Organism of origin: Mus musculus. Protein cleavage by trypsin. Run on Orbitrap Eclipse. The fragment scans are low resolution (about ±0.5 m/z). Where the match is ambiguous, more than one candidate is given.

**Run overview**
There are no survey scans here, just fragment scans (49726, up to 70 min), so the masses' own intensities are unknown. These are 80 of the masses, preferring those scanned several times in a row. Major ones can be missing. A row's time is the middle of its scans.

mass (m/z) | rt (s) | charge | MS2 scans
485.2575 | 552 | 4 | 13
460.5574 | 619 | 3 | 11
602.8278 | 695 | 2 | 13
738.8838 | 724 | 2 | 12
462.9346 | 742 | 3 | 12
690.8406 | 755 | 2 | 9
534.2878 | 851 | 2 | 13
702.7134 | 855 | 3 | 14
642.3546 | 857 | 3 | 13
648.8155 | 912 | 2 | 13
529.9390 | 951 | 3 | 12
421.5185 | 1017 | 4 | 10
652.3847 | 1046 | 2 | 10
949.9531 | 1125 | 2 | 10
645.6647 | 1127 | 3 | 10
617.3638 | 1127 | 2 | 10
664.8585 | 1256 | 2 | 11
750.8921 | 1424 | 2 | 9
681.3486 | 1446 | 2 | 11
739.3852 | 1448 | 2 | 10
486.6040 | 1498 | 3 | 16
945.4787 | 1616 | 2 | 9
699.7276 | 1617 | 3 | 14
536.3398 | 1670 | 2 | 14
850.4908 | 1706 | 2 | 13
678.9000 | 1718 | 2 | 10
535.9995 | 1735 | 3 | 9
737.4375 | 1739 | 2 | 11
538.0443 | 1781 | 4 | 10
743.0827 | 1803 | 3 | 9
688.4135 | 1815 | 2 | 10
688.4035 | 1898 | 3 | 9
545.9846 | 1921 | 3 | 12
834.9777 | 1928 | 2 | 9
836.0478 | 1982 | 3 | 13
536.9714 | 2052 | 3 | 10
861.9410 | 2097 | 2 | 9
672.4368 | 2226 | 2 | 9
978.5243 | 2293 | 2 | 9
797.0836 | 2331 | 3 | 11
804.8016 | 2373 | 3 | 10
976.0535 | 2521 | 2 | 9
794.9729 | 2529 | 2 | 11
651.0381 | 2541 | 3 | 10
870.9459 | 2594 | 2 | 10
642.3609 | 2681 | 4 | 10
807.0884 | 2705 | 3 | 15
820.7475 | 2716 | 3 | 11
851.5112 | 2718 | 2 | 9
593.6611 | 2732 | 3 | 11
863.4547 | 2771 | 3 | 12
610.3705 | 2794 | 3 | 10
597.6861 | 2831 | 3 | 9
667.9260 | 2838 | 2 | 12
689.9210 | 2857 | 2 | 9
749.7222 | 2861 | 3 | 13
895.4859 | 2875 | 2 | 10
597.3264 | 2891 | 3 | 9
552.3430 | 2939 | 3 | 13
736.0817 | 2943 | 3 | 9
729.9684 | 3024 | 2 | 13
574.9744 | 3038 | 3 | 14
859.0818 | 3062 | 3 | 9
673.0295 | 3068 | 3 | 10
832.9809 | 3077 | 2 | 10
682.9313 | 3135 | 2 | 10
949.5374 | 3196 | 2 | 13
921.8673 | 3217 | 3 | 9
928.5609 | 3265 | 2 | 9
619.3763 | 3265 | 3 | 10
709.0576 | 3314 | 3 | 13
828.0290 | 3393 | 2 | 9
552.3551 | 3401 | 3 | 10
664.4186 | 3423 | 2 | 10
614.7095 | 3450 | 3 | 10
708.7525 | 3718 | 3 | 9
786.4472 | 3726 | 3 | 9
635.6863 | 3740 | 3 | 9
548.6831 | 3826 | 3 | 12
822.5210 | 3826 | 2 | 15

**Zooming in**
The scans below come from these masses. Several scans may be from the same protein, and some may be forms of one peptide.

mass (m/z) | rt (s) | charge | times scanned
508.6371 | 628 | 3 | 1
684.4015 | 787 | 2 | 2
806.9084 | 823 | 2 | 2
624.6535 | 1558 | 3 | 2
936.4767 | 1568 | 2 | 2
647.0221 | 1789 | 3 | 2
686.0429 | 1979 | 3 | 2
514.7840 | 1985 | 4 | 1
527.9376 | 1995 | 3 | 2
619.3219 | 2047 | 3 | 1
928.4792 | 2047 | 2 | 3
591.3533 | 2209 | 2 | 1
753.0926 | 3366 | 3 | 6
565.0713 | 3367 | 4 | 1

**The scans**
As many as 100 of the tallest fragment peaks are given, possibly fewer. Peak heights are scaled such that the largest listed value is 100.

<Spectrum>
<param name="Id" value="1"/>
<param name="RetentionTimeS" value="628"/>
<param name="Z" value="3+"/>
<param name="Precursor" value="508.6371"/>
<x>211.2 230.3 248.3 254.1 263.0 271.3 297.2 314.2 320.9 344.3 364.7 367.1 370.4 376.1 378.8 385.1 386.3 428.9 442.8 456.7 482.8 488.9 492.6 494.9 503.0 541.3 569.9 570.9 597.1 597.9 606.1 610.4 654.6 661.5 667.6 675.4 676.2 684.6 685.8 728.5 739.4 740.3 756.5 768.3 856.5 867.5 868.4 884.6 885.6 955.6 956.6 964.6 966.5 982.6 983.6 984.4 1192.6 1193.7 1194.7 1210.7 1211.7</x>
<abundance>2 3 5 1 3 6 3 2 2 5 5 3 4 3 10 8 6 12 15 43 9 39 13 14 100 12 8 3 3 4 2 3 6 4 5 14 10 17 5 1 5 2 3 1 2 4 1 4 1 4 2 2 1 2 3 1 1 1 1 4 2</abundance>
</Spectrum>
Labelled peaks: 541.3 is y(4), 271.3 is y(4)++, 385.1 is y(6)++ +QV, 569.9 is y(10)++, 386.3 is b(1) +[TMT6plex]-R, 756.5 is b(5), 378.8 is b(5)++, 884.6 is b(6) +Q, 442.8 is b(6)++, 983.6 is b(7) +V, 492.6 is b(7)++, 675.4 is b(10)++ +PIR, 610.4 is b(4)-NH3, 885.6 is b(6) 13C, 984.4 is b(7) 13C
Hits:
1. [TMT6plex]-RPSGEQVPIRR 99%
From: Glutamyl aminopeptidase (Enpep, P16406)

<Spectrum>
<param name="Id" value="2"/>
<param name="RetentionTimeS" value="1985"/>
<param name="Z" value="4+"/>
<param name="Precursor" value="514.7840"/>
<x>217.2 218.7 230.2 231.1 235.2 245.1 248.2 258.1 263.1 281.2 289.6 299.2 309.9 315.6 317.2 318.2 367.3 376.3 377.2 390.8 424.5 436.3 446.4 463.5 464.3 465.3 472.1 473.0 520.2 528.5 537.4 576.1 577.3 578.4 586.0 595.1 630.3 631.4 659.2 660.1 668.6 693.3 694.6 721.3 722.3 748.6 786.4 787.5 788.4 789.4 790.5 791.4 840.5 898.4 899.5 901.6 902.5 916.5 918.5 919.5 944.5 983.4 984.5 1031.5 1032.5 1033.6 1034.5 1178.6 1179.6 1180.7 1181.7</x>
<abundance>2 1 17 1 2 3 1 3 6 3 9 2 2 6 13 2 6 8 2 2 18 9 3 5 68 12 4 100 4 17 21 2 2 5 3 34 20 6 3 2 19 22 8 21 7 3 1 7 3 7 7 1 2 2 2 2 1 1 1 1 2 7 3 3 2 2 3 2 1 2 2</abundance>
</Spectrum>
Labelled peaks: 376.3 is y(1) +K[TMT6plex], 367.3 is y(2)++ +K[TMT6plex], 424.5 is y(3)++ +N, 473.0 is y(4)++ +P, 537.4 is y(5)++ +E, 595.1 is y(6)++ +D, 668.6 is y(7)++ +F, 748.6 is y(8)++ +C[Carbamidomethyl], 317.2 is b(1) +[TMT6plex]-S, 464.3 is b(2) +F, 721.3 is b(4) +PC[Carbamidomethyl], 983.4 is b(6) +FD, 528.5 is y(5)-H2O++, 436.3 is a(2), 693.3 is a(4), 377.2 is y(1) 13C, 465.3 is b(2) 13C, 722.3 is b(4) 13C, 984.5 is b(6) 13C
Hits:
1. [TMT6plex]-SFPC[Carbamidomethyl]FDEPNK[TMT6plex]K[TMT6plex] 99%
From: Glutamyl aminopeptidase (Enpep, P16406)

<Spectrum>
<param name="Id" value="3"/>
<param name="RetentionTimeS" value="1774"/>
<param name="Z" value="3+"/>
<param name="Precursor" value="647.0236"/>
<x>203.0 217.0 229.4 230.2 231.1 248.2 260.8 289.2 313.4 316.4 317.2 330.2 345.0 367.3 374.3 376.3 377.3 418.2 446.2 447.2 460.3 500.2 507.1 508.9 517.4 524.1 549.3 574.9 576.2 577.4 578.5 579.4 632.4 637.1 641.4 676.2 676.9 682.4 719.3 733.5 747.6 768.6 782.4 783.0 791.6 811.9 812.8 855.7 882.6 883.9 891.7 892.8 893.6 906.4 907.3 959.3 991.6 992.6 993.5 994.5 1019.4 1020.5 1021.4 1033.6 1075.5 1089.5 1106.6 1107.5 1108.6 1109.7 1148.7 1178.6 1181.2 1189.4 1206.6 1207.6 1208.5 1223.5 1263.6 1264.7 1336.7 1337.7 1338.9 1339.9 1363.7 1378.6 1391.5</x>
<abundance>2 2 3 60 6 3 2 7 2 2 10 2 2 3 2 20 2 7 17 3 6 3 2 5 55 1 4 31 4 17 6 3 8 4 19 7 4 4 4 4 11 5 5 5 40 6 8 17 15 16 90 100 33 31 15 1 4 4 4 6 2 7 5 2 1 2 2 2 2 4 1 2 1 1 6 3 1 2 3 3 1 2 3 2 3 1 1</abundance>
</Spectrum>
Labelled peaks: 376.3 is y(1) +K[TMT6plex], 733.5 is y(2) +K[TMT6plex], 367.3 is y(2)++, 1033.6 is y(4) +NW, 517.4 is y(4)++, 1148.7 is y(5) +D, 574.9 is y(5)++, 632.4 is y(6)++ +D, 747.6 is y(8)++ +MV, 811.9 is y(9)++ +E, 317.2 is b(1) +[TMT6plex]-S, 446.2 is b(2) +E, 577.4 is b(3) +M, 906.4 is b(6) +VDD, 1020.5 is b(7) +N, 1206.6 is b(8) +W, 782.4 is b(9)++ +K[TMT6plex], 418.2 is a(2), 549.3 is a(3), 641.4 is precursor-H2O+++, 377.3 is y(1) 13C, 447.2 is b(2) 13C, 578.5 is b(3) 13C, 907.3 is b(6) 13C, 1021.4 is b(7) 13C, 1207.6 is b(8) 13C
Hits:
1. [TMT6plex]-SEMVDDNWK[TMT6plex]K[TMT6plex] 99%
From: Glutamyl aminopeptidase (Enpep, P16406)

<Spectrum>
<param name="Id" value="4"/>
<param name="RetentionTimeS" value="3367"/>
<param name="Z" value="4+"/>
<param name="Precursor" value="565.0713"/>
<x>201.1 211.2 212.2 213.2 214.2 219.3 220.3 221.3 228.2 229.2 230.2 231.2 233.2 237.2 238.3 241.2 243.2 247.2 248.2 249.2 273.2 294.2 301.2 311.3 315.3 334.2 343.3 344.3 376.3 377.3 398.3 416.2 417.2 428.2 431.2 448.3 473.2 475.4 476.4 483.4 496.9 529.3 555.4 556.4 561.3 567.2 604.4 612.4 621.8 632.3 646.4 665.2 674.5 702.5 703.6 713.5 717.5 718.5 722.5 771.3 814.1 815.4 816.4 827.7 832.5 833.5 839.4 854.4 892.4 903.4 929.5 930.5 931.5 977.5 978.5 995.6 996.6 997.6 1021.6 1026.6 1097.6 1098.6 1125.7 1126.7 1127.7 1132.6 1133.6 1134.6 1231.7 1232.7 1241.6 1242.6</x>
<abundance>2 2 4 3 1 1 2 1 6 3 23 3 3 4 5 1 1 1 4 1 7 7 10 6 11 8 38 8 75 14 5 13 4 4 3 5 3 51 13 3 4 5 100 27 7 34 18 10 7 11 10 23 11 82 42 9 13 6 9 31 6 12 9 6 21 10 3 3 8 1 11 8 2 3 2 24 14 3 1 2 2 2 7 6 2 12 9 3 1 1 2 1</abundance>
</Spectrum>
Labelled peaks: 376.3 is y(1) +K[TMT6plex], 475.4 is y(2) +V, 238.3 is y(2)++, 604.4 is y(3) +E, 717.5 is y(4) +L, 832.5 is y(5) +D, 995.6 is y(6) +Y, 1132.6 is y(7) +H, 567.2 is y(7)++, 665.2 is y(9)++ +PV, 343.3 is b(1) +[TMT6plex]-L, 555.4 is b(3) +PD, 702.5 is b(4) +F, 815.4 is b(5) +I, 929.5 is b(6) +N, 1026.6 is b(7) +P, 1125.7 is b(8) +V, 632.3 is b(9)++ +H, 771.3 is b(11)++ +YD, 827.7 is b(12)++ +L, 892.4 is b(13)++ +E, 977.5 is y(6)-H2O, 315.3 is a(1), 674.5 is a(4), 377.3 is y(1) 13C, 476.4 is y(2) 13C, 556.4 is b(3) 13C, 703.6 is b(4) 13C, 718.5 is y(4) 13C, 833.5 is y(5) 13C, 930.5 is b(6) 13C, 978.5 is y(6)-H2O 13C, 996.6 is y(6) 13C, 1126.7 is b(8) 13C, 1133.6 is y(7) 13C
Hits:
1. [TMT6plex]-LPDFINPVHYDLEVK[TMT6plex] 99%
From: Glutamyl aminopeptidase (Enpep, P16406)

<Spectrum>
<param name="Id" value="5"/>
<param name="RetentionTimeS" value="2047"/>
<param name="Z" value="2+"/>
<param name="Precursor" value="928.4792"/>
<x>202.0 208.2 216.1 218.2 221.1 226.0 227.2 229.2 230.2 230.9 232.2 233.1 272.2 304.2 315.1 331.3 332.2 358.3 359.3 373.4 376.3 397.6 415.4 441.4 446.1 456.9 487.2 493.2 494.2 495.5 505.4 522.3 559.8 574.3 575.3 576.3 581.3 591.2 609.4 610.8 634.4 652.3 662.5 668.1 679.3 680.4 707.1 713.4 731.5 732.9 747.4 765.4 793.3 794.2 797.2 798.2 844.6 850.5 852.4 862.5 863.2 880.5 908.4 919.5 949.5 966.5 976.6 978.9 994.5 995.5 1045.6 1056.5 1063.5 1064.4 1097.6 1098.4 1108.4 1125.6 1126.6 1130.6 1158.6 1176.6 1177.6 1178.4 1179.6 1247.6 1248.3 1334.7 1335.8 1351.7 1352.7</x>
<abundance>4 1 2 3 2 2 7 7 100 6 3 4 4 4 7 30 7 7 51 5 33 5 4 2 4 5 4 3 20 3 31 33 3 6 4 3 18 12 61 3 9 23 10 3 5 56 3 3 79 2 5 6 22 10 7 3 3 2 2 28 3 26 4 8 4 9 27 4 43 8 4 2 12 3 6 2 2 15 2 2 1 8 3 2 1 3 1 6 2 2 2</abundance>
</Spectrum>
Labelled peaks: 376.3 is y(1) +K[TMT6plex], 505.4 is y(2) +E, 634.4 is y(3) +E, 731.5 is y(4) +P, 862.5 is y(5) +M, 976.6 is y(6) +N, 1063.5 is y(7) +S, 1176.6 is y(8) +L, 1247.6 is y(9) +A, 359.3 is b(1) +[TMT6plex]-E, 522.3 is b(2) +Y, 609.4 is b(3) +S, 680.4 is b(4) +A, 793.3 is b(5) +L, 880.5 is b(6) +S, 994.5 is b(7) +N, 1125.6 is b(8) +M, 1351.7 is b(10) +PE, 358.3 is y(1)-H2O, 487.2 is y(2)-H2O, 713.4 is y(4)-H2O, 844.6 is y(5)-H2O, 1045.6 is y(7)-H2O, 1158.6 is y(8)-H2O, 591.2 is b(3)-H2O, 662.5 is b(4)-H2O, 331.3 is a(1), 494.2 is a(2), 581.3 is a(3), 652.3 is a(4), 966.5 is a(7), 1097.6 is a(8), 919.5 is precursor-H2O++, 794.2 is b(5) 13C, 995.5 is b(7) 13C, 1064.4 is y(7) 13C, 1126.6 is b(8) 13C, 1177.6 is y(8) 13C, 1352.7 is b(10) 13C
Hits:
1. [TMT6plex]-EYSALSNMPEEK[TMT6plex] 99%
From: Glutamyl aminopeptidase (Enpep, P16406)

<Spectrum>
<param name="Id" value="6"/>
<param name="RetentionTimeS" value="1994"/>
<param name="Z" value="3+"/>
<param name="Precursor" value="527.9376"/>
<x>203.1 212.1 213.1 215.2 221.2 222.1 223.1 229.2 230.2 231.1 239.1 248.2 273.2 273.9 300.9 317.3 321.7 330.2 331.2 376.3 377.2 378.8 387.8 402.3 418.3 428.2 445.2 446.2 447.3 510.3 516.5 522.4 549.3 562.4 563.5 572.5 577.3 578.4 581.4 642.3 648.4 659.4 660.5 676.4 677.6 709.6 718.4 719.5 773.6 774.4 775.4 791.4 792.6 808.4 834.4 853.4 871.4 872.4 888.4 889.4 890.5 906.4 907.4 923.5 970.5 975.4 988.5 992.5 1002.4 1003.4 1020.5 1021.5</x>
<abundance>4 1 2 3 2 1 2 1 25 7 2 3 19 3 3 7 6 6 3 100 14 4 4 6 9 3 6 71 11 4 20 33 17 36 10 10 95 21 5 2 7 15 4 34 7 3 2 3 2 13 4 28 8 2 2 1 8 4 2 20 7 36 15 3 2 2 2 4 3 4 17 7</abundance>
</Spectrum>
Relative to scan 3, this peptide measures about 357.26 Da lighter. Shared peaks include scan 3's b(1), b(2), b(3), b(7) and y(1). Moved by the same mass: that scan's y(4) to 676.4 (y(3) here).
Labelled peaks: 376.3 is y(1) +K[TMT6plex], 562.4 is y(2) +W, 676.4 is y(3) +N, 317.3 is b(1) +[TMT6plex]-S, 446.2 is b(2) +E, 577.3 is b(3) +M, 1020.5 is b(7), 659.4 is y(3)-NH3, 774.4 is y(4)-NH3, 889.4 is y(5)-NH3, 988.5 is y(6)-NH3, 428.2 is b(2)-H2O, 1002.4 is b(7)-H2O, 1003.4 is b(7)-NH3, 418.3 is a(2), 549.3 is a(3), 791.4 is y(4) or b(5), 906.4 is b(6) or y(5), 377.2 is y(1) 13C, 447.3 is b(2) 13C, 563.5 is y(2) 13C, 578.4 is b(3) 13C, 660.5 is y(3)-NH3 13C, 775.4 is y(4)-NH3 13C, 890.5 is y(5)-NH3 13C, 1021.5 is b(7) 13C
Hits:
1. [TMT6plex]-SEMVDDNWK[TMT6plex] 99%
From: Glutamyl aminopeptidase (Enpep, P16406)

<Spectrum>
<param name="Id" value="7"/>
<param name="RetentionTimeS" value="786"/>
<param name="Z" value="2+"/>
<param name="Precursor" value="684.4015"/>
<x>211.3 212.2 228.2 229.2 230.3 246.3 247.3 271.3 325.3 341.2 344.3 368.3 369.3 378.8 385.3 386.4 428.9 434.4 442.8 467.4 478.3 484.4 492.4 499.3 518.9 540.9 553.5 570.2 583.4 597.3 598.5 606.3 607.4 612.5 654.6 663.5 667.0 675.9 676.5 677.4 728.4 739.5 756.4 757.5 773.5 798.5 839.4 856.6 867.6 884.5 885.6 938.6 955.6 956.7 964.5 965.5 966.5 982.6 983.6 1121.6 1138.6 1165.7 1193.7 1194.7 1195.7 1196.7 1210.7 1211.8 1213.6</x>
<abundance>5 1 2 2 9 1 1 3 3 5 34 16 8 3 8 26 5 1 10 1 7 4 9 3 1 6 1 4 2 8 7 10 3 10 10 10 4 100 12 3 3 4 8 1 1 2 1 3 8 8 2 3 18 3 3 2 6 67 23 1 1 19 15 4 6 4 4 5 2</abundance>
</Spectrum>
Against scan 1, this peptide measures about 156.10 Da lighter. The peaks in common include that scan's b(1), b(5), b(6) and b(6)++. Shifted by that mass: that scan's y(4) to 385.3 (y(3) here).
Labelled peaks: 385.3 is y(3) +PIR, 484.4 is y(4) +V, 612.5 is y(5) +Q, 798.5 is y(7) +GE, 982.6 is y(9) +PS, 386.4 is b(1) +[TMT6plex]-R, 756.4 is b(5), 884.5 is b(6) +Q, 442.8 is b(6)++, 1193.7 is b(9) +VPI, 271.3 is y(2)-NH3, 368.3 is y(3)-NH3, 964.5 is y(9)-H2O, 739.5 is b(5)-NH3, 966.5 is b(7)-NH3, 728.4 is a(5), 856.6 is a(6), 955.6 is a(7), 1165.7 is a(9), 867.6 is b(6)-NH3 or y(8)-H2O, 675.9 is precursor-H2O++, 757.5 is b(5) 13C, 1194.7 is b(9) 13C
Hits:
1. [TMT6plex]-RPSGEQVPIR 99%
From: Glutamyl aminopeptidase (Enpep, P16406)

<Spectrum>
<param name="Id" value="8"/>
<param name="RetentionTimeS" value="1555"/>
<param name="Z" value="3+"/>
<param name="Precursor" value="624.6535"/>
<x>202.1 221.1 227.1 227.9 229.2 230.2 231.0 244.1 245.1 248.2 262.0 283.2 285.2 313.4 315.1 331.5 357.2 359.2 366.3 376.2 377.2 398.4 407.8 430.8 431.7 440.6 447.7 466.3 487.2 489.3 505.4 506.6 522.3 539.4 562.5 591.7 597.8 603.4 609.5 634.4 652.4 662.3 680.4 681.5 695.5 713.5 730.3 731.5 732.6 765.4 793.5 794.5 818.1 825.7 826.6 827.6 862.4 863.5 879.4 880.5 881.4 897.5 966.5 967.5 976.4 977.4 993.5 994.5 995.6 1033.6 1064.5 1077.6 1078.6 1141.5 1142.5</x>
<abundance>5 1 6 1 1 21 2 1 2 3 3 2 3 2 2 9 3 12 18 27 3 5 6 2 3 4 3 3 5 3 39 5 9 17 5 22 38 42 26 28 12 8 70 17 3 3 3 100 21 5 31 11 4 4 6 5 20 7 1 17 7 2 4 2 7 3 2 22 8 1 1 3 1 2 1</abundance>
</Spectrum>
Against scan 5, the neutral mass is about 15.99 Da heavier. The peaks in common include that scan's b(4), b(5), b(6), b(7), y(1), y(2), y(3) and y(4). Moved by the same mass: scan 5's b(8) to 1141.5.
Labelled peaks: 376.2 is y(1) +K[TMT6plex], 505.4 is y(2) +E, 634.4 is y(3) +E, 731.5 is y(4) +P, 366.3 is y(4)++, 359.2 is b(1) +[TMT6plex]-E, 522.3 is b(2) +Y, 609.5 is b(3) +S, 680.4 is b(4) +A, 793.5 is b(5) +L, 880.5 is b(6) +S, 994.5 is b(7) +N, 1141.5 is b(8) +M[Oxidation], 713.5 is y(4)-H2O, 662.3 is b(4)-H2O, 862.4 is b(6)-H2O, 652.4 is a(4), 377.2 is y(1) 13C, 681.5 is b(4) 13C, 732.6 is y(4) 13C, 794.5 is b(5) 13C, 863.5 is b(6)-H2O 13C, 881.4 is b(6) 13C, 995.6 is b(7) 13C, 1142.5 is b(8) 13C
Hits:
1. [TMT6plex]-EYSALSNM[Oxidation]PEEK[TMT6plex] 99%
From: Glutamyl aminopeptidase (Enpep, P16406)

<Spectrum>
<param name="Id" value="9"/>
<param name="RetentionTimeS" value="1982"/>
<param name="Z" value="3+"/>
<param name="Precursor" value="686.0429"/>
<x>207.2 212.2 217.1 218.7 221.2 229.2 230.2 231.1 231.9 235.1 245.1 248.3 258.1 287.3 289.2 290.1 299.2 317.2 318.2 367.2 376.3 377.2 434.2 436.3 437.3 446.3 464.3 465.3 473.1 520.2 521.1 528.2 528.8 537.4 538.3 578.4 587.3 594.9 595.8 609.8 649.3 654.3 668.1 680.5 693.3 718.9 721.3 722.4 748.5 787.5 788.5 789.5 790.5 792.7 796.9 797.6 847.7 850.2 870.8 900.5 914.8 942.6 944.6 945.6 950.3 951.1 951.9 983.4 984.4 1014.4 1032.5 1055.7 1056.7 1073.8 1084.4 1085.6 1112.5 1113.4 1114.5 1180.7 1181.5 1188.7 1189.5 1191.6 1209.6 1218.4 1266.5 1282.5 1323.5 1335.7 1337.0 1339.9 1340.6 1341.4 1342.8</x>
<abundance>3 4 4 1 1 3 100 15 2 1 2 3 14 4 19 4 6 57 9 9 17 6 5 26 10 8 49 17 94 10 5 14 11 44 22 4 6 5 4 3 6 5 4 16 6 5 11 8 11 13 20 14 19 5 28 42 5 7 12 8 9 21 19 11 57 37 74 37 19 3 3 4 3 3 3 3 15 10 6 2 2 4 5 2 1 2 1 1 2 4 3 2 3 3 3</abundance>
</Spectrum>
Same neutral mass as scan 2, in a different charge state and at about the same time. Shared peaks include that scan's b(4), b(6), y(1), y(2)++, y(4)++, y(5)++, y(6)++ and y(8)++.
Labelled peaks: 376.3 is y(1) +K[TMT6plex], 367.2 is y(2)++ +K[TMT6plex], 847.7 is y(3) +N, 944.6 is y(4) +P, 473.1 is y(4)++, 1073.8 is y(5) +E, 537.4 is y(5)++, 1188.7 is y(6) +D, 594.9 is y(6)++, 1335.7 is y(7) +F, 748.5 is y(8)++ +C[Carbamidomethyl], 796.9 is y(9)++ +P, 870.8 is y(10)++ +F, 317.2 is b(1) +[TMT6plex]-S, 464.3 is b(2) +F, 721.3 is b(4) +PC[Carbamidomethyl], 983.4 is b(6) +FD, 1112.5 is b(7) +E, 1323.5 is b(9) +PN, 1055.7 is y(5)-H2O, 289.2 is a(1), 436.3 is a(2), 446.3 is b(2)-H2O or y(7)+++, 377.2 is y(1) 13C, 465.3 is b(2) 13C, 945.6 is y(4) 13C, 984.4 is b(6) 13C, 1056.7 is y(5)-H2O 13C, 1113.4 is b(7) 13C
Hits:
1. [TMT6plex]-SFPC[Carbamidomethyl]FDEPNK[TMT6plex]K[TMT6plex] 99%
From: Glutamyl aminopeptidase (Enpep, P16406)

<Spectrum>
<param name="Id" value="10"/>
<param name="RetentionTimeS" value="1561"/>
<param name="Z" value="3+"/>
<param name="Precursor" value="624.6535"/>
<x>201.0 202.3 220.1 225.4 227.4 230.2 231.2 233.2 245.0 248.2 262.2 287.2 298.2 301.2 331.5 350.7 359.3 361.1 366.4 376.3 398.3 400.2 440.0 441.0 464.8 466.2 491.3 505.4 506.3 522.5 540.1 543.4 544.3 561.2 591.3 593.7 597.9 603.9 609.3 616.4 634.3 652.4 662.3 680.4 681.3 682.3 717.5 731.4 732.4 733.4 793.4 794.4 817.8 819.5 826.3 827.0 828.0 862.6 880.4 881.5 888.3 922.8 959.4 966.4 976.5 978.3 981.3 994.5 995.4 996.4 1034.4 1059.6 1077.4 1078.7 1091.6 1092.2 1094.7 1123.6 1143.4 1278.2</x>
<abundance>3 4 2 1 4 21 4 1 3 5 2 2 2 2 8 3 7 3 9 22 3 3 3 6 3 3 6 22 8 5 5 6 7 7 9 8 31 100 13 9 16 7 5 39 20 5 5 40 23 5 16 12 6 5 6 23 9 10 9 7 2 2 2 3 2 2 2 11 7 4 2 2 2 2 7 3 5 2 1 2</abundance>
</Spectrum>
The same precursor as scan 8 and at about the same time. Recurring here: scan 8's b(5), b(6), b(7), y(1), y(2), y(3), y(4) and y(4)++.
Labelled peaks: 376.3 is y(1) +K[TMT6plex], 505.4 is y(2) +E, 634.3 is y(3) +E, 731.4 is y(4) +P, 366.4 is y(4)++, 609.3 is b(3) +[TMT6plex]-EYS, 680.4 is b(4) +A, 793.4 is b(5) +L, 880.4 is b(6) +S, 994.5 is b(7) +N, 616.4 is y(3)-H2O, 591.3 is b(3)-H2O, 662.3 is b(4)-H2O, 976.5 is b(7)-H2O, 506.3 is y(2) 13C, 681.3 is b(4) 13C, 732.4 is y(4) 13C, 995.4 is b(7) 13C
Hits:
1. [TMT6plex]-EYSALSNM[Oxidation]PEEK[TMT6plex] 99%
From: Glutamyl aminopeptidase (Enpep, P16406)

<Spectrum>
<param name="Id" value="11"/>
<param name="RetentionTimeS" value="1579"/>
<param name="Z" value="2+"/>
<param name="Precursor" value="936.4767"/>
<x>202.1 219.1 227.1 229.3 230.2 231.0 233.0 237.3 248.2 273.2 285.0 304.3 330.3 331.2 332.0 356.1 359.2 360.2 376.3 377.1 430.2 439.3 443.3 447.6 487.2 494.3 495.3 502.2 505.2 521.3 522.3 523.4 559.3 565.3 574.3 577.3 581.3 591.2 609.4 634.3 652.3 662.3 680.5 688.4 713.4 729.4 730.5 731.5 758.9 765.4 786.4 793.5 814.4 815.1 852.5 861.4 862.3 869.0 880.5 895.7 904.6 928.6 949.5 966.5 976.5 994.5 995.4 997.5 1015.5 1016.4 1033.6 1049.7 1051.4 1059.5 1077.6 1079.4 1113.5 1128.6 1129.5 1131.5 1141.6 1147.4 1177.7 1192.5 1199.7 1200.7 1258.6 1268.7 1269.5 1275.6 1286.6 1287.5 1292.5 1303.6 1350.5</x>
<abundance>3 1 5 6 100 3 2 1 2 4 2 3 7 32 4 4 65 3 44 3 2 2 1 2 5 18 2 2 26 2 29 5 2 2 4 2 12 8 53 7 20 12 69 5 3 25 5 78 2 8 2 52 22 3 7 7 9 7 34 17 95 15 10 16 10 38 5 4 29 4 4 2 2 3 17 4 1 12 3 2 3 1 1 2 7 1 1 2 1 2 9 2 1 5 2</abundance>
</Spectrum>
Same neutral mass as scan 8, in a different charge state and at about the same time. Shared peaks include that scan's b(4), b(5), b(6), b(7), b(8), y(1), y(3) and y(4).
Labelled peaks: 376.3 is y(1) +K[TMT6plex], 634.3 is y(3) +EE, 731.5 is y(4) +P, 359.2 is b(1) +[TMT6plex]-E, 522.3 is b(2) +Y, 609.4 is b(3) +S, 680.5 is b(4) +A, 793.5 is b(5) +L, 880.5 is b(6) +S, 994.5 is b(7) +N, 1141.6 is b(8) +M[Oxidation], 713.4 is y(4)-H2O, 861.4 is y(5)-NH3, 591.2 is b(3)-H2O, 662.3 is b(4)-H2O, 976.5 is b(7)-H2O, 331.2 is a(1), 494.3 is a(2), 581.3 is a(3), 652.3 is a(4), 765.4 is a(5), 852.5 is a(6), 966.5 is a(7), 505.2 is y(2) or b(2)-NH3, 360.2 is b(1) 13C, 377.1 is y(1) 13C, 523.4 is b(2) 13C, 995.4 is b(7) 13C
Hits:
1. [TMT6plex]-EYSALSNM[Oxidation]PEEK[TMT6plex] 99%
From: Glutamyl aminopeptidase (Enpep, P16406)

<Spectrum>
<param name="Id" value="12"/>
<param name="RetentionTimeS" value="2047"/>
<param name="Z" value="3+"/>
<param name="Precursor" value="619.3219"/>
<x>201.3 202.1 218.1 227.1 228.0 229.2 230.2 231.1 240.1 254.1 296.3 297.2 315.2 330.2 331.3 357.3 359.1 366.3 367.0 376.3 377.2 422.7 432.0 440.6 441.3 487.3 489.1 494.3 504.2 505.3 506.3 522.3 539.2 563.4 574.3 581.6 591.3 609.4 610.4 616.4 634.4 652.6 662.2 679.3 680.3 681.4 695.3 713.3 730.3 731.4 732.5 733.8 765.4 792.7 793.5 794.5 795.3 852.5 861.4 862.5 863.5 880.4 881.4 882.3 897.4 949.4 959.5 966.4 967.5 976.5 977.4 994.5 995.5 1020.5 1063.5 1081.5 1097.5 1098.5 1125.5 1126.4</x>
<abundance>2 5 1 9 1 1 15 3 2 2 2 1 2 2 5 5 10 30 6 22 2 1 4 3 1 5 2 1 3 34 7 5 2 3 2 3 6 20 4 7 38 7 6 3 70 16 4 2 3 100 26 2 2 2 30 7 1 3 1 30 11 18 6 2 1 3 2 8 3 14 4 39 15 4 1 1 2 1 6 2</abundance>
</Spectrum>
The same neutral mass as scan 5, at another charge and at about the same time. The peaks in common include scan 5's b(7), b(8), y(1), y(2), y(3), y(4), y(5) and y(6).
Labelled peaks: 376.3 is y(1) +K[TMT6plex], 505.3 is y(2) +E, 634.4 is y(3) +E, 731.4 is y(4) +P, 366.3 is y(4)++, 862.5 is y(5) +M, 976.5 is y(6) +N, 359.1 is b(1) +[TMT6plex]-E, 522.3 is b(2) +Y, 609.4 is b(3) +S, 680.3 is b(4) +A, 793.5 is b(5) +L, 880.4 is b(6) +S, 994.5 is b(7) +N, 1125.5 is b(8) +M, 563.4 is b(8)++, 487.3 is y(2)-H2O, 616.4 is y(3)-H2O, 959.5 is y(6)-NH3, 504.2 is b(2)-H2O, 591.3 is b(3)-H2O, 765.4 is a(5), 377.2 is y(1) 13C, 506.3 is y(2) 13C, 610.4 is b(3) 13C, 681.4 is b(4) 13C, 732.5 is y(4) 13C, 794.5 is b(5) 13C, 863.5 is y(5) 13C, 881.4 is b(6) 13C, 977.4 is y(6) 13C, 995.5 is b(7) 13C, 1126.4 is b(8) 13C
Hits:
1. [TMT6plex]-EYSALSNMPEEK[TMT6plex] 99%
From: Glutamyl aminopeptidase (Enpep, P16406)

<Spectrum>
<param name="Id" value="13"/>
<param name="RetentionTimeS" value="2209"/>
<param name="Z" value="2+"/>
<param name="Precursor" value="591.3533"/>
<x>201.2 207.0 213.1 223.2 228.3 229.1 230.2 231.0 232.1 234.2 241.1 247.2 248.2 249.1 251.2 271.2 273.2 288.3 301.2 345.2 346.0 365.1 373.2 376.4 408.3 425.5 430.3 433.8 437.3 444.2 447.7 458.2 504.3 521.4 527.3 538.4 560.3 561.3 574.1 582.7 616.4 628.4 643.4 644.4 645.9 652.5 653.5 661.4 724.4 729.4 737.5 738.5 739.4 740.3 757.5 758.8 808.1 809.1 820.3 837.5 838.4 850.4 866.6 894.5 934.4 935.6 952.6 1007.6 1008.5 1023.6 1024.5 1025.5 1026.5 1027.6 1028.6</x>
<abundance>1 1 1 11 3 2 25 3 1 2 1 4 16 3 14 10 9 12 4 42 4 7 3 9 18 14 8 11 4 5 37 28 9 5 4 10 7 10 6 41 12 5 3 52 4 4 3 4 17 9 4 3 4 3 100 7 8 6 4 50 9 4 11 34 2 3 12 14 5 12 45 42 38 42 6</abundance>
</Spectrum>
Labelled peaks: 288.3 is y(2) +IR, 425.5 is y(3) +H, 538.4 is y(4) +L, 724.4 is y(5) +W, 837.5 is y(6) +L, 345.2 is b(1) +[TMT6plex]-D, 458.2 is b(2) +L, 644.4 is b(3) +W, 757.5 is b(4) +L, 894.5 is b(5) +H, 447.7 is b(5)++, 1007.6 is b(6) +I, 504.3 is b(6)++, 271.2 is y(2)-NH3, 408.3 is y(3)-NH3, 521.4 is y(4)-NH3, 739.4 is b(4)-H2O, 430.3 is a(2), 616.4 is a(3), 729.4 is a(4), 866.6 is a(5), 582.7 is precursor-H2O++, 838.4 is y(6) 13C, 1008.5 is b(6) 13C
Hits:
1. [TMT6plex]-DLWLHIR 99%
From: Glutamyl aminopeptidase (Enpep, P16406)

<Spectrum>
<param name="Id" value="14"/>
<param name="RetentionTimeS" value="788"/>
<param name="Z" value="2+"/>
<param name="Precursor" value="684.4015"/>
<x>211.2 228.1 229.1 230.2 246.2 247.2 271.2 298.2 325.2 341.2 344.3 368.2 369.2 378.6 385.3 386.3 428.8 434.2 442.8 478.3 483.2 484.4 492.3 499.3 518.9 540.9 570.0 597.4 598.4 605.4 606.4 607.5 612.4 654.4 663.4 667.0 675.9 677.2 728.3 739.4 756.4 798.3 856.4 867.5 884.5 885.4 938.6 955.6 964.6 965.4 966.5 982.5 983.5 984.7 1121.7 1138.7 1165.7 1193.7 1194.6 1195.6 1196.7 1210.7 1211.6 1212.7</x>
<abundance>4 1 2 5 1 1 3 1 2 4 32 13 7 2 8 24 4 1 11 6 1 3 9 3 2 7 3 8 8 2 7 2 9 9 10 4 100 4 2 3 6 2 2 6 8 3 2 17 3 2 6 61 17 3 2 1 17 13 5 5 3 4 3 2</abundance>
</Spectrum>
The same precursor as scan 7 and at about the same time. Shared peaks include scan 7's b(5), b(6), b(6)++, b(9), y(3), y(4), y(5) and y(9).
Labelled peaks: 385.3 is y(3) +PIR, 484.4 is y(4) +V, 612.4 is y(5) +Q, 982.5 is y(9), 386.3 is b(1) +[TMT6plex]-R, 756.4 is b(5), 884.5 is b(6) +Q, 442.8 is b(6)++, 1193.7 is b(9) +VPI, 597.4 is b(9)++, 271.2 is y(2)-NH3, 368.2 is y(3)-NH3, 964.6 is y(9)-H2O, 739.4 is b(5)-NH3, 966.5 is b(7)-NH3, 955.6 is a(7), 1165.7 is a(9), 1194.6 is b(9) 13C
Hits:
1. [TMT6plex]-RPSGEQVPIR 99%
From: Glutamyl aminopeptidase (Enpep, P16406)

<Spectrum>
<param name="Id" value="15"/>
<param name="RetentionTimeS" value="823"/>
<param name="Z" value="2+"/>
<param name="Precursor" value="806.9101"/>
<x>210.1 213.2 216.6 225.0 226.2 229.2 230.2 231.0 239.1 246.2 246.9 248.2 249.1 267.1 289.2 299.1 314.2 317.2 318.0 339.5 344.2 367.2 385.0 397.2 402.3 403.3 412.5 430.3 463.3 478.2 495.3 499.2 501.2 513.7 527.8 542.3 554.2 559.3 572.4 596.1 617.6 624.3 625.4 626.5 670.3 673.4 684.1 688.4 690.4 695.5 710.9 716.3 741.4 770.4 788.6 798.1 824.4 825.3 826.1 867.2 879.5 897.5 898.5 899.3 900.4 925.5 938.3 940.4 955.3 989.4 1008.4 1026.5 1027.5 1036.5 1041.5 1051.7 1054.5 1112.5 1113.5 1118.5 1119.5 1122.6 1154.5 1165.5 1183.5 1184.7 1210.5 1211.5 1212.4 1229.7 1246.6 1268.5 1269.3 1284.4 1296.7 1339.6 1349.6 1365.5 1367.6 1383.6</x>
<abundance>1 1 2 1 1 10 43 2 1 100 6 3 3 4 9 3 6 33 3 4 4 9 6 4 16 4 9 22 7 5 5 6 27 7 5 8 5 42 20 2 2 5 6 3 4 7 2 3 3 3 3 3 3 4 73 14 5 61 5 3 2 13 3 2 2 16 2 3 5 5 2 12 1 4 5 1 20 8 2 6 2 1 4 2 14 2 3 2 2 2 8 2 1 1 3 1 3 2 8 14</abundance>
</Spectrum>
Labelled peaks: 246.2 is y(2) +AR, 559.3 is y(5) +PTD, 688.4 is y(6) +E, 825.3 is y(7) +H, 940.4 is y(8) +D, 1041.5 is y(9) +T, 1112.5 is y(10) +A, 1183.5 is y(11) +A, 1296.7 is y(12) +I, 317.2 is b(1) +[TMT6plex]-S, 430.3 is b(2) +I, 501.2 is b(3) +A, 572.4 is b(4) +A, 673.4 is b(5) +T, 788.6 is b(6) +D, 925.5 is b(7) +H, 1054.5 is b(8) +E, 1367.6 is b(11) +PTD, 229.2 is y(2)-NH3, 344.2 is y(3)-NH3, 542.3 is y(5)-NH3, 670.3 is y(6)-H2O, 1165.5 is y(11)-H2O, 770.4 is b(6)-H2O, 1036.5 is b(8)-H2O, 1349.6 is b(11)-H2O, 289.2 is a(1), 402.3 is a(2), 897.5 is a(7), 1026.5 is a(8), 798.1 is precursor-H2O++, 1113.5 is y(10) 13C, 1184.7 is y(11) 13C
Hits:
1. [TMT6plex]-SIAATDHEPTDAR 99%
From: Glutamyl aminopeptidase (Enpep, P16406)

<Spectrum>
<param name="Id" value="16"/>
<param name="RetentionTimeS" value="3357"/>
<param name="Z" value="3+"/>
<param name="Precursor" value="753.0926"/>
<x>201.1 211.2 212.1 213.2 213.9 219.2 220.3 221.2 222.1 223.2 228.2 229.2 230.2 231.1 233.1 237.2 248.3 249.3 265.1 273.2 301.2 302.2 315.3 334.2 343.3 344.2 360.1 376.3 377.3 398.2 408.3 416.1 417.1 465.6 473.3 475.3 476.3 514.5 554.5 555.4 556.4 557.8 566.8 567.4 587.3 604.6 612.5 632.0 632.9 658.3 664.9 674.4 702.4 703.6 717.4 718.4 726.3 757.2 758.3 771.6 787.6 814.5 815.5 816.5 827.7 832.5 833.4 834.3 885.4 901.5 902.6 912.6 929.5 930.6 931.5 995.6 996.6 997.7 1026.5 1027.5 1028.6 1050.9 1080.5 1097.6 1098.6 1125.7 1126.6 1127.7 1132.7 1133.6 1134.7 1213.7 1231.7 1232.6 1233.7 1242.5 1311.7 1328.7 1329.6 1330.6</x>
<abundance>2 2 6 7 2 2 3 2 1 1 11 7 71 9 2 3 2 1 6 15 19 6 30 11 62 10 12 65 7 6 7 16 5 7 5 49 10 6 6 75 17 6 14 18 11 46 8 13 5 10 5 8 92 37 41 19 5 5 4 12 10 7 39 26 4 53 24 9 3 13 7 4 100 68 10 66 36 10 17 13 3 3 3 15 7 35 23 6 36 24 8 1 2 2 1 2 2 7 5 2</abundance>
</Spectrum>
Same neutral mass as scan 4, in a different charge state and at about the same time. The peaks in common include that scan's y(2), y(3), y(4), y(5), y(6), y(7), y(7)++ and y(9)++.
Labelled peaks: 376.3 is y(1) +K[TMT6plex], 475.3 is y(2) +V, 604.6 is y(3) +E, 717.4 is y(4) +L, 832.5 is y(5) +D, 995.6 is y(6) +Y, 1132.7 is y(7) +H, 566.8 is y(7)++, 1231.7 is y(8) +V, 1328.7 is y(9) +P, 664.9 is y(9)++, 343.3 is b(1) +[TMT6plex]-L, 555.4 is b(3) +PD, 702.4 is b(4) +F, 815.5 is b(5) +I, 929.5 is b(6) +N, 1026.5 is b(7) +P, 1125.7 is b(8) +V, 632.0 is b(9)++ +H, 827.7 is b(12)++ +YDL, 587.3 is y(3)-NH3, 814.5 is y(5)-H2O, 557.8 is y(7)-H2O++, 1311.7 is y(9)-NH3, 912.6 is b(6)-NH3, 554.5 is b(8)-H2O++, 315.3 is a(1), 674.4 is a(4), 901.5 is a(6), 377.3 is y(1) 13C, 476.3 is y(2) 13C, 556.4 is b(3) 13C, 703.6 is b(4) 13C, 718.4 is y(4) 13C, 816.5 is b(5) 13C, 833.4 is y(5) 13C, 930.6 is b(6) 13C, 996.6 is y(6) 13C, 1027.5 is b(7) 13C, 1126.6 is b(8) 13C, 1133.6 is y(7) 13C, 1329.6 is y(9) 13C
Hits:
1. [TMT6plex]-LPDFINPVHYDLEVK[TMT6plex] 99%
From: Glutamyl aminopeptidase (Enpep, P16406)

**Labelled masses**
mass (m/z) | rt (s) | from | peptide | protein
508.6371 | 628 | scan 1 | [TMT6plex]-RPSGEQVPIRR | Enpep
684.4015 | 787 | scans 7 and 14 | [TMT6plex]-RPSGEQVPIR | Enpep
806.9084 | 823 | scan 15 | [TMT6plex]-SIAATDHEPTDAR | Enpep
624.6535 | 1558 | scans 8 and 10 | [TMT6plex]-EYSALSNM[Oxidation]PEEK[TMT6plex] | Enpep
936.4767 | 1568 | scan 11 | [TMT6plex]-EYSALSNM[Oxidation]PEEK[TMT6plex] | Enpep
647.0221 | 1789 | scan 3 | [TMT6plex]-SEMVDDNWK[TMT6plex]K[TMT6plex] | Enpep
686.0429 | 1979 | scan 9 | [TMT6plex]-SFPC[Carbamidomethyl]FDEPNK[TMT6plex]K[TMT6plex] | Enpep
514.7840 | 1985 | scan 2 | [TMT6plex]-SFPC[Carbamidomethyl]FDEPNK[TMT6plex]K[TMT6plex] | Enpep
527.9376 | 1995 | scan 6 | [TMT6plex]-SEMVDDNWK[TMT6plex] | Enpep
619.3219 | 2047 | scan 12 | [TMT6plex]-EYSALSNMPEEK[TMT6plex] | Enpep
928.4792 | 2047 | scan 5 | [TMT6plex]-EYSALSNMPEEK[TMT6plex] | Enpep
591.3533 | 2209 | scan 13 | [TMT6plex]-DLWLHIR | Enpep
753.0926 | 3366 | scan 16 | [TMT6plex]-LPDFINPVHYDLEVK[TMT6plex] | Enpep
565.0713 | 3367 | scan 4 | [TMT6plex]-LPDFINPVHYDLEVK[TMT6plex] | Enpep

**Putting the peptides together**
- Scans 1, 2, 3, 4, 5, 6, 7, 8, 9, 10, 11, 12, 13, 14, 15 and 16: 9 peptides of Glutamyl aminopeptidase (Enpep, P16406). These scans cover residues 85-99, 123-129, 141-151, 208-220, 222-232 and 244-265 of its 945 residues.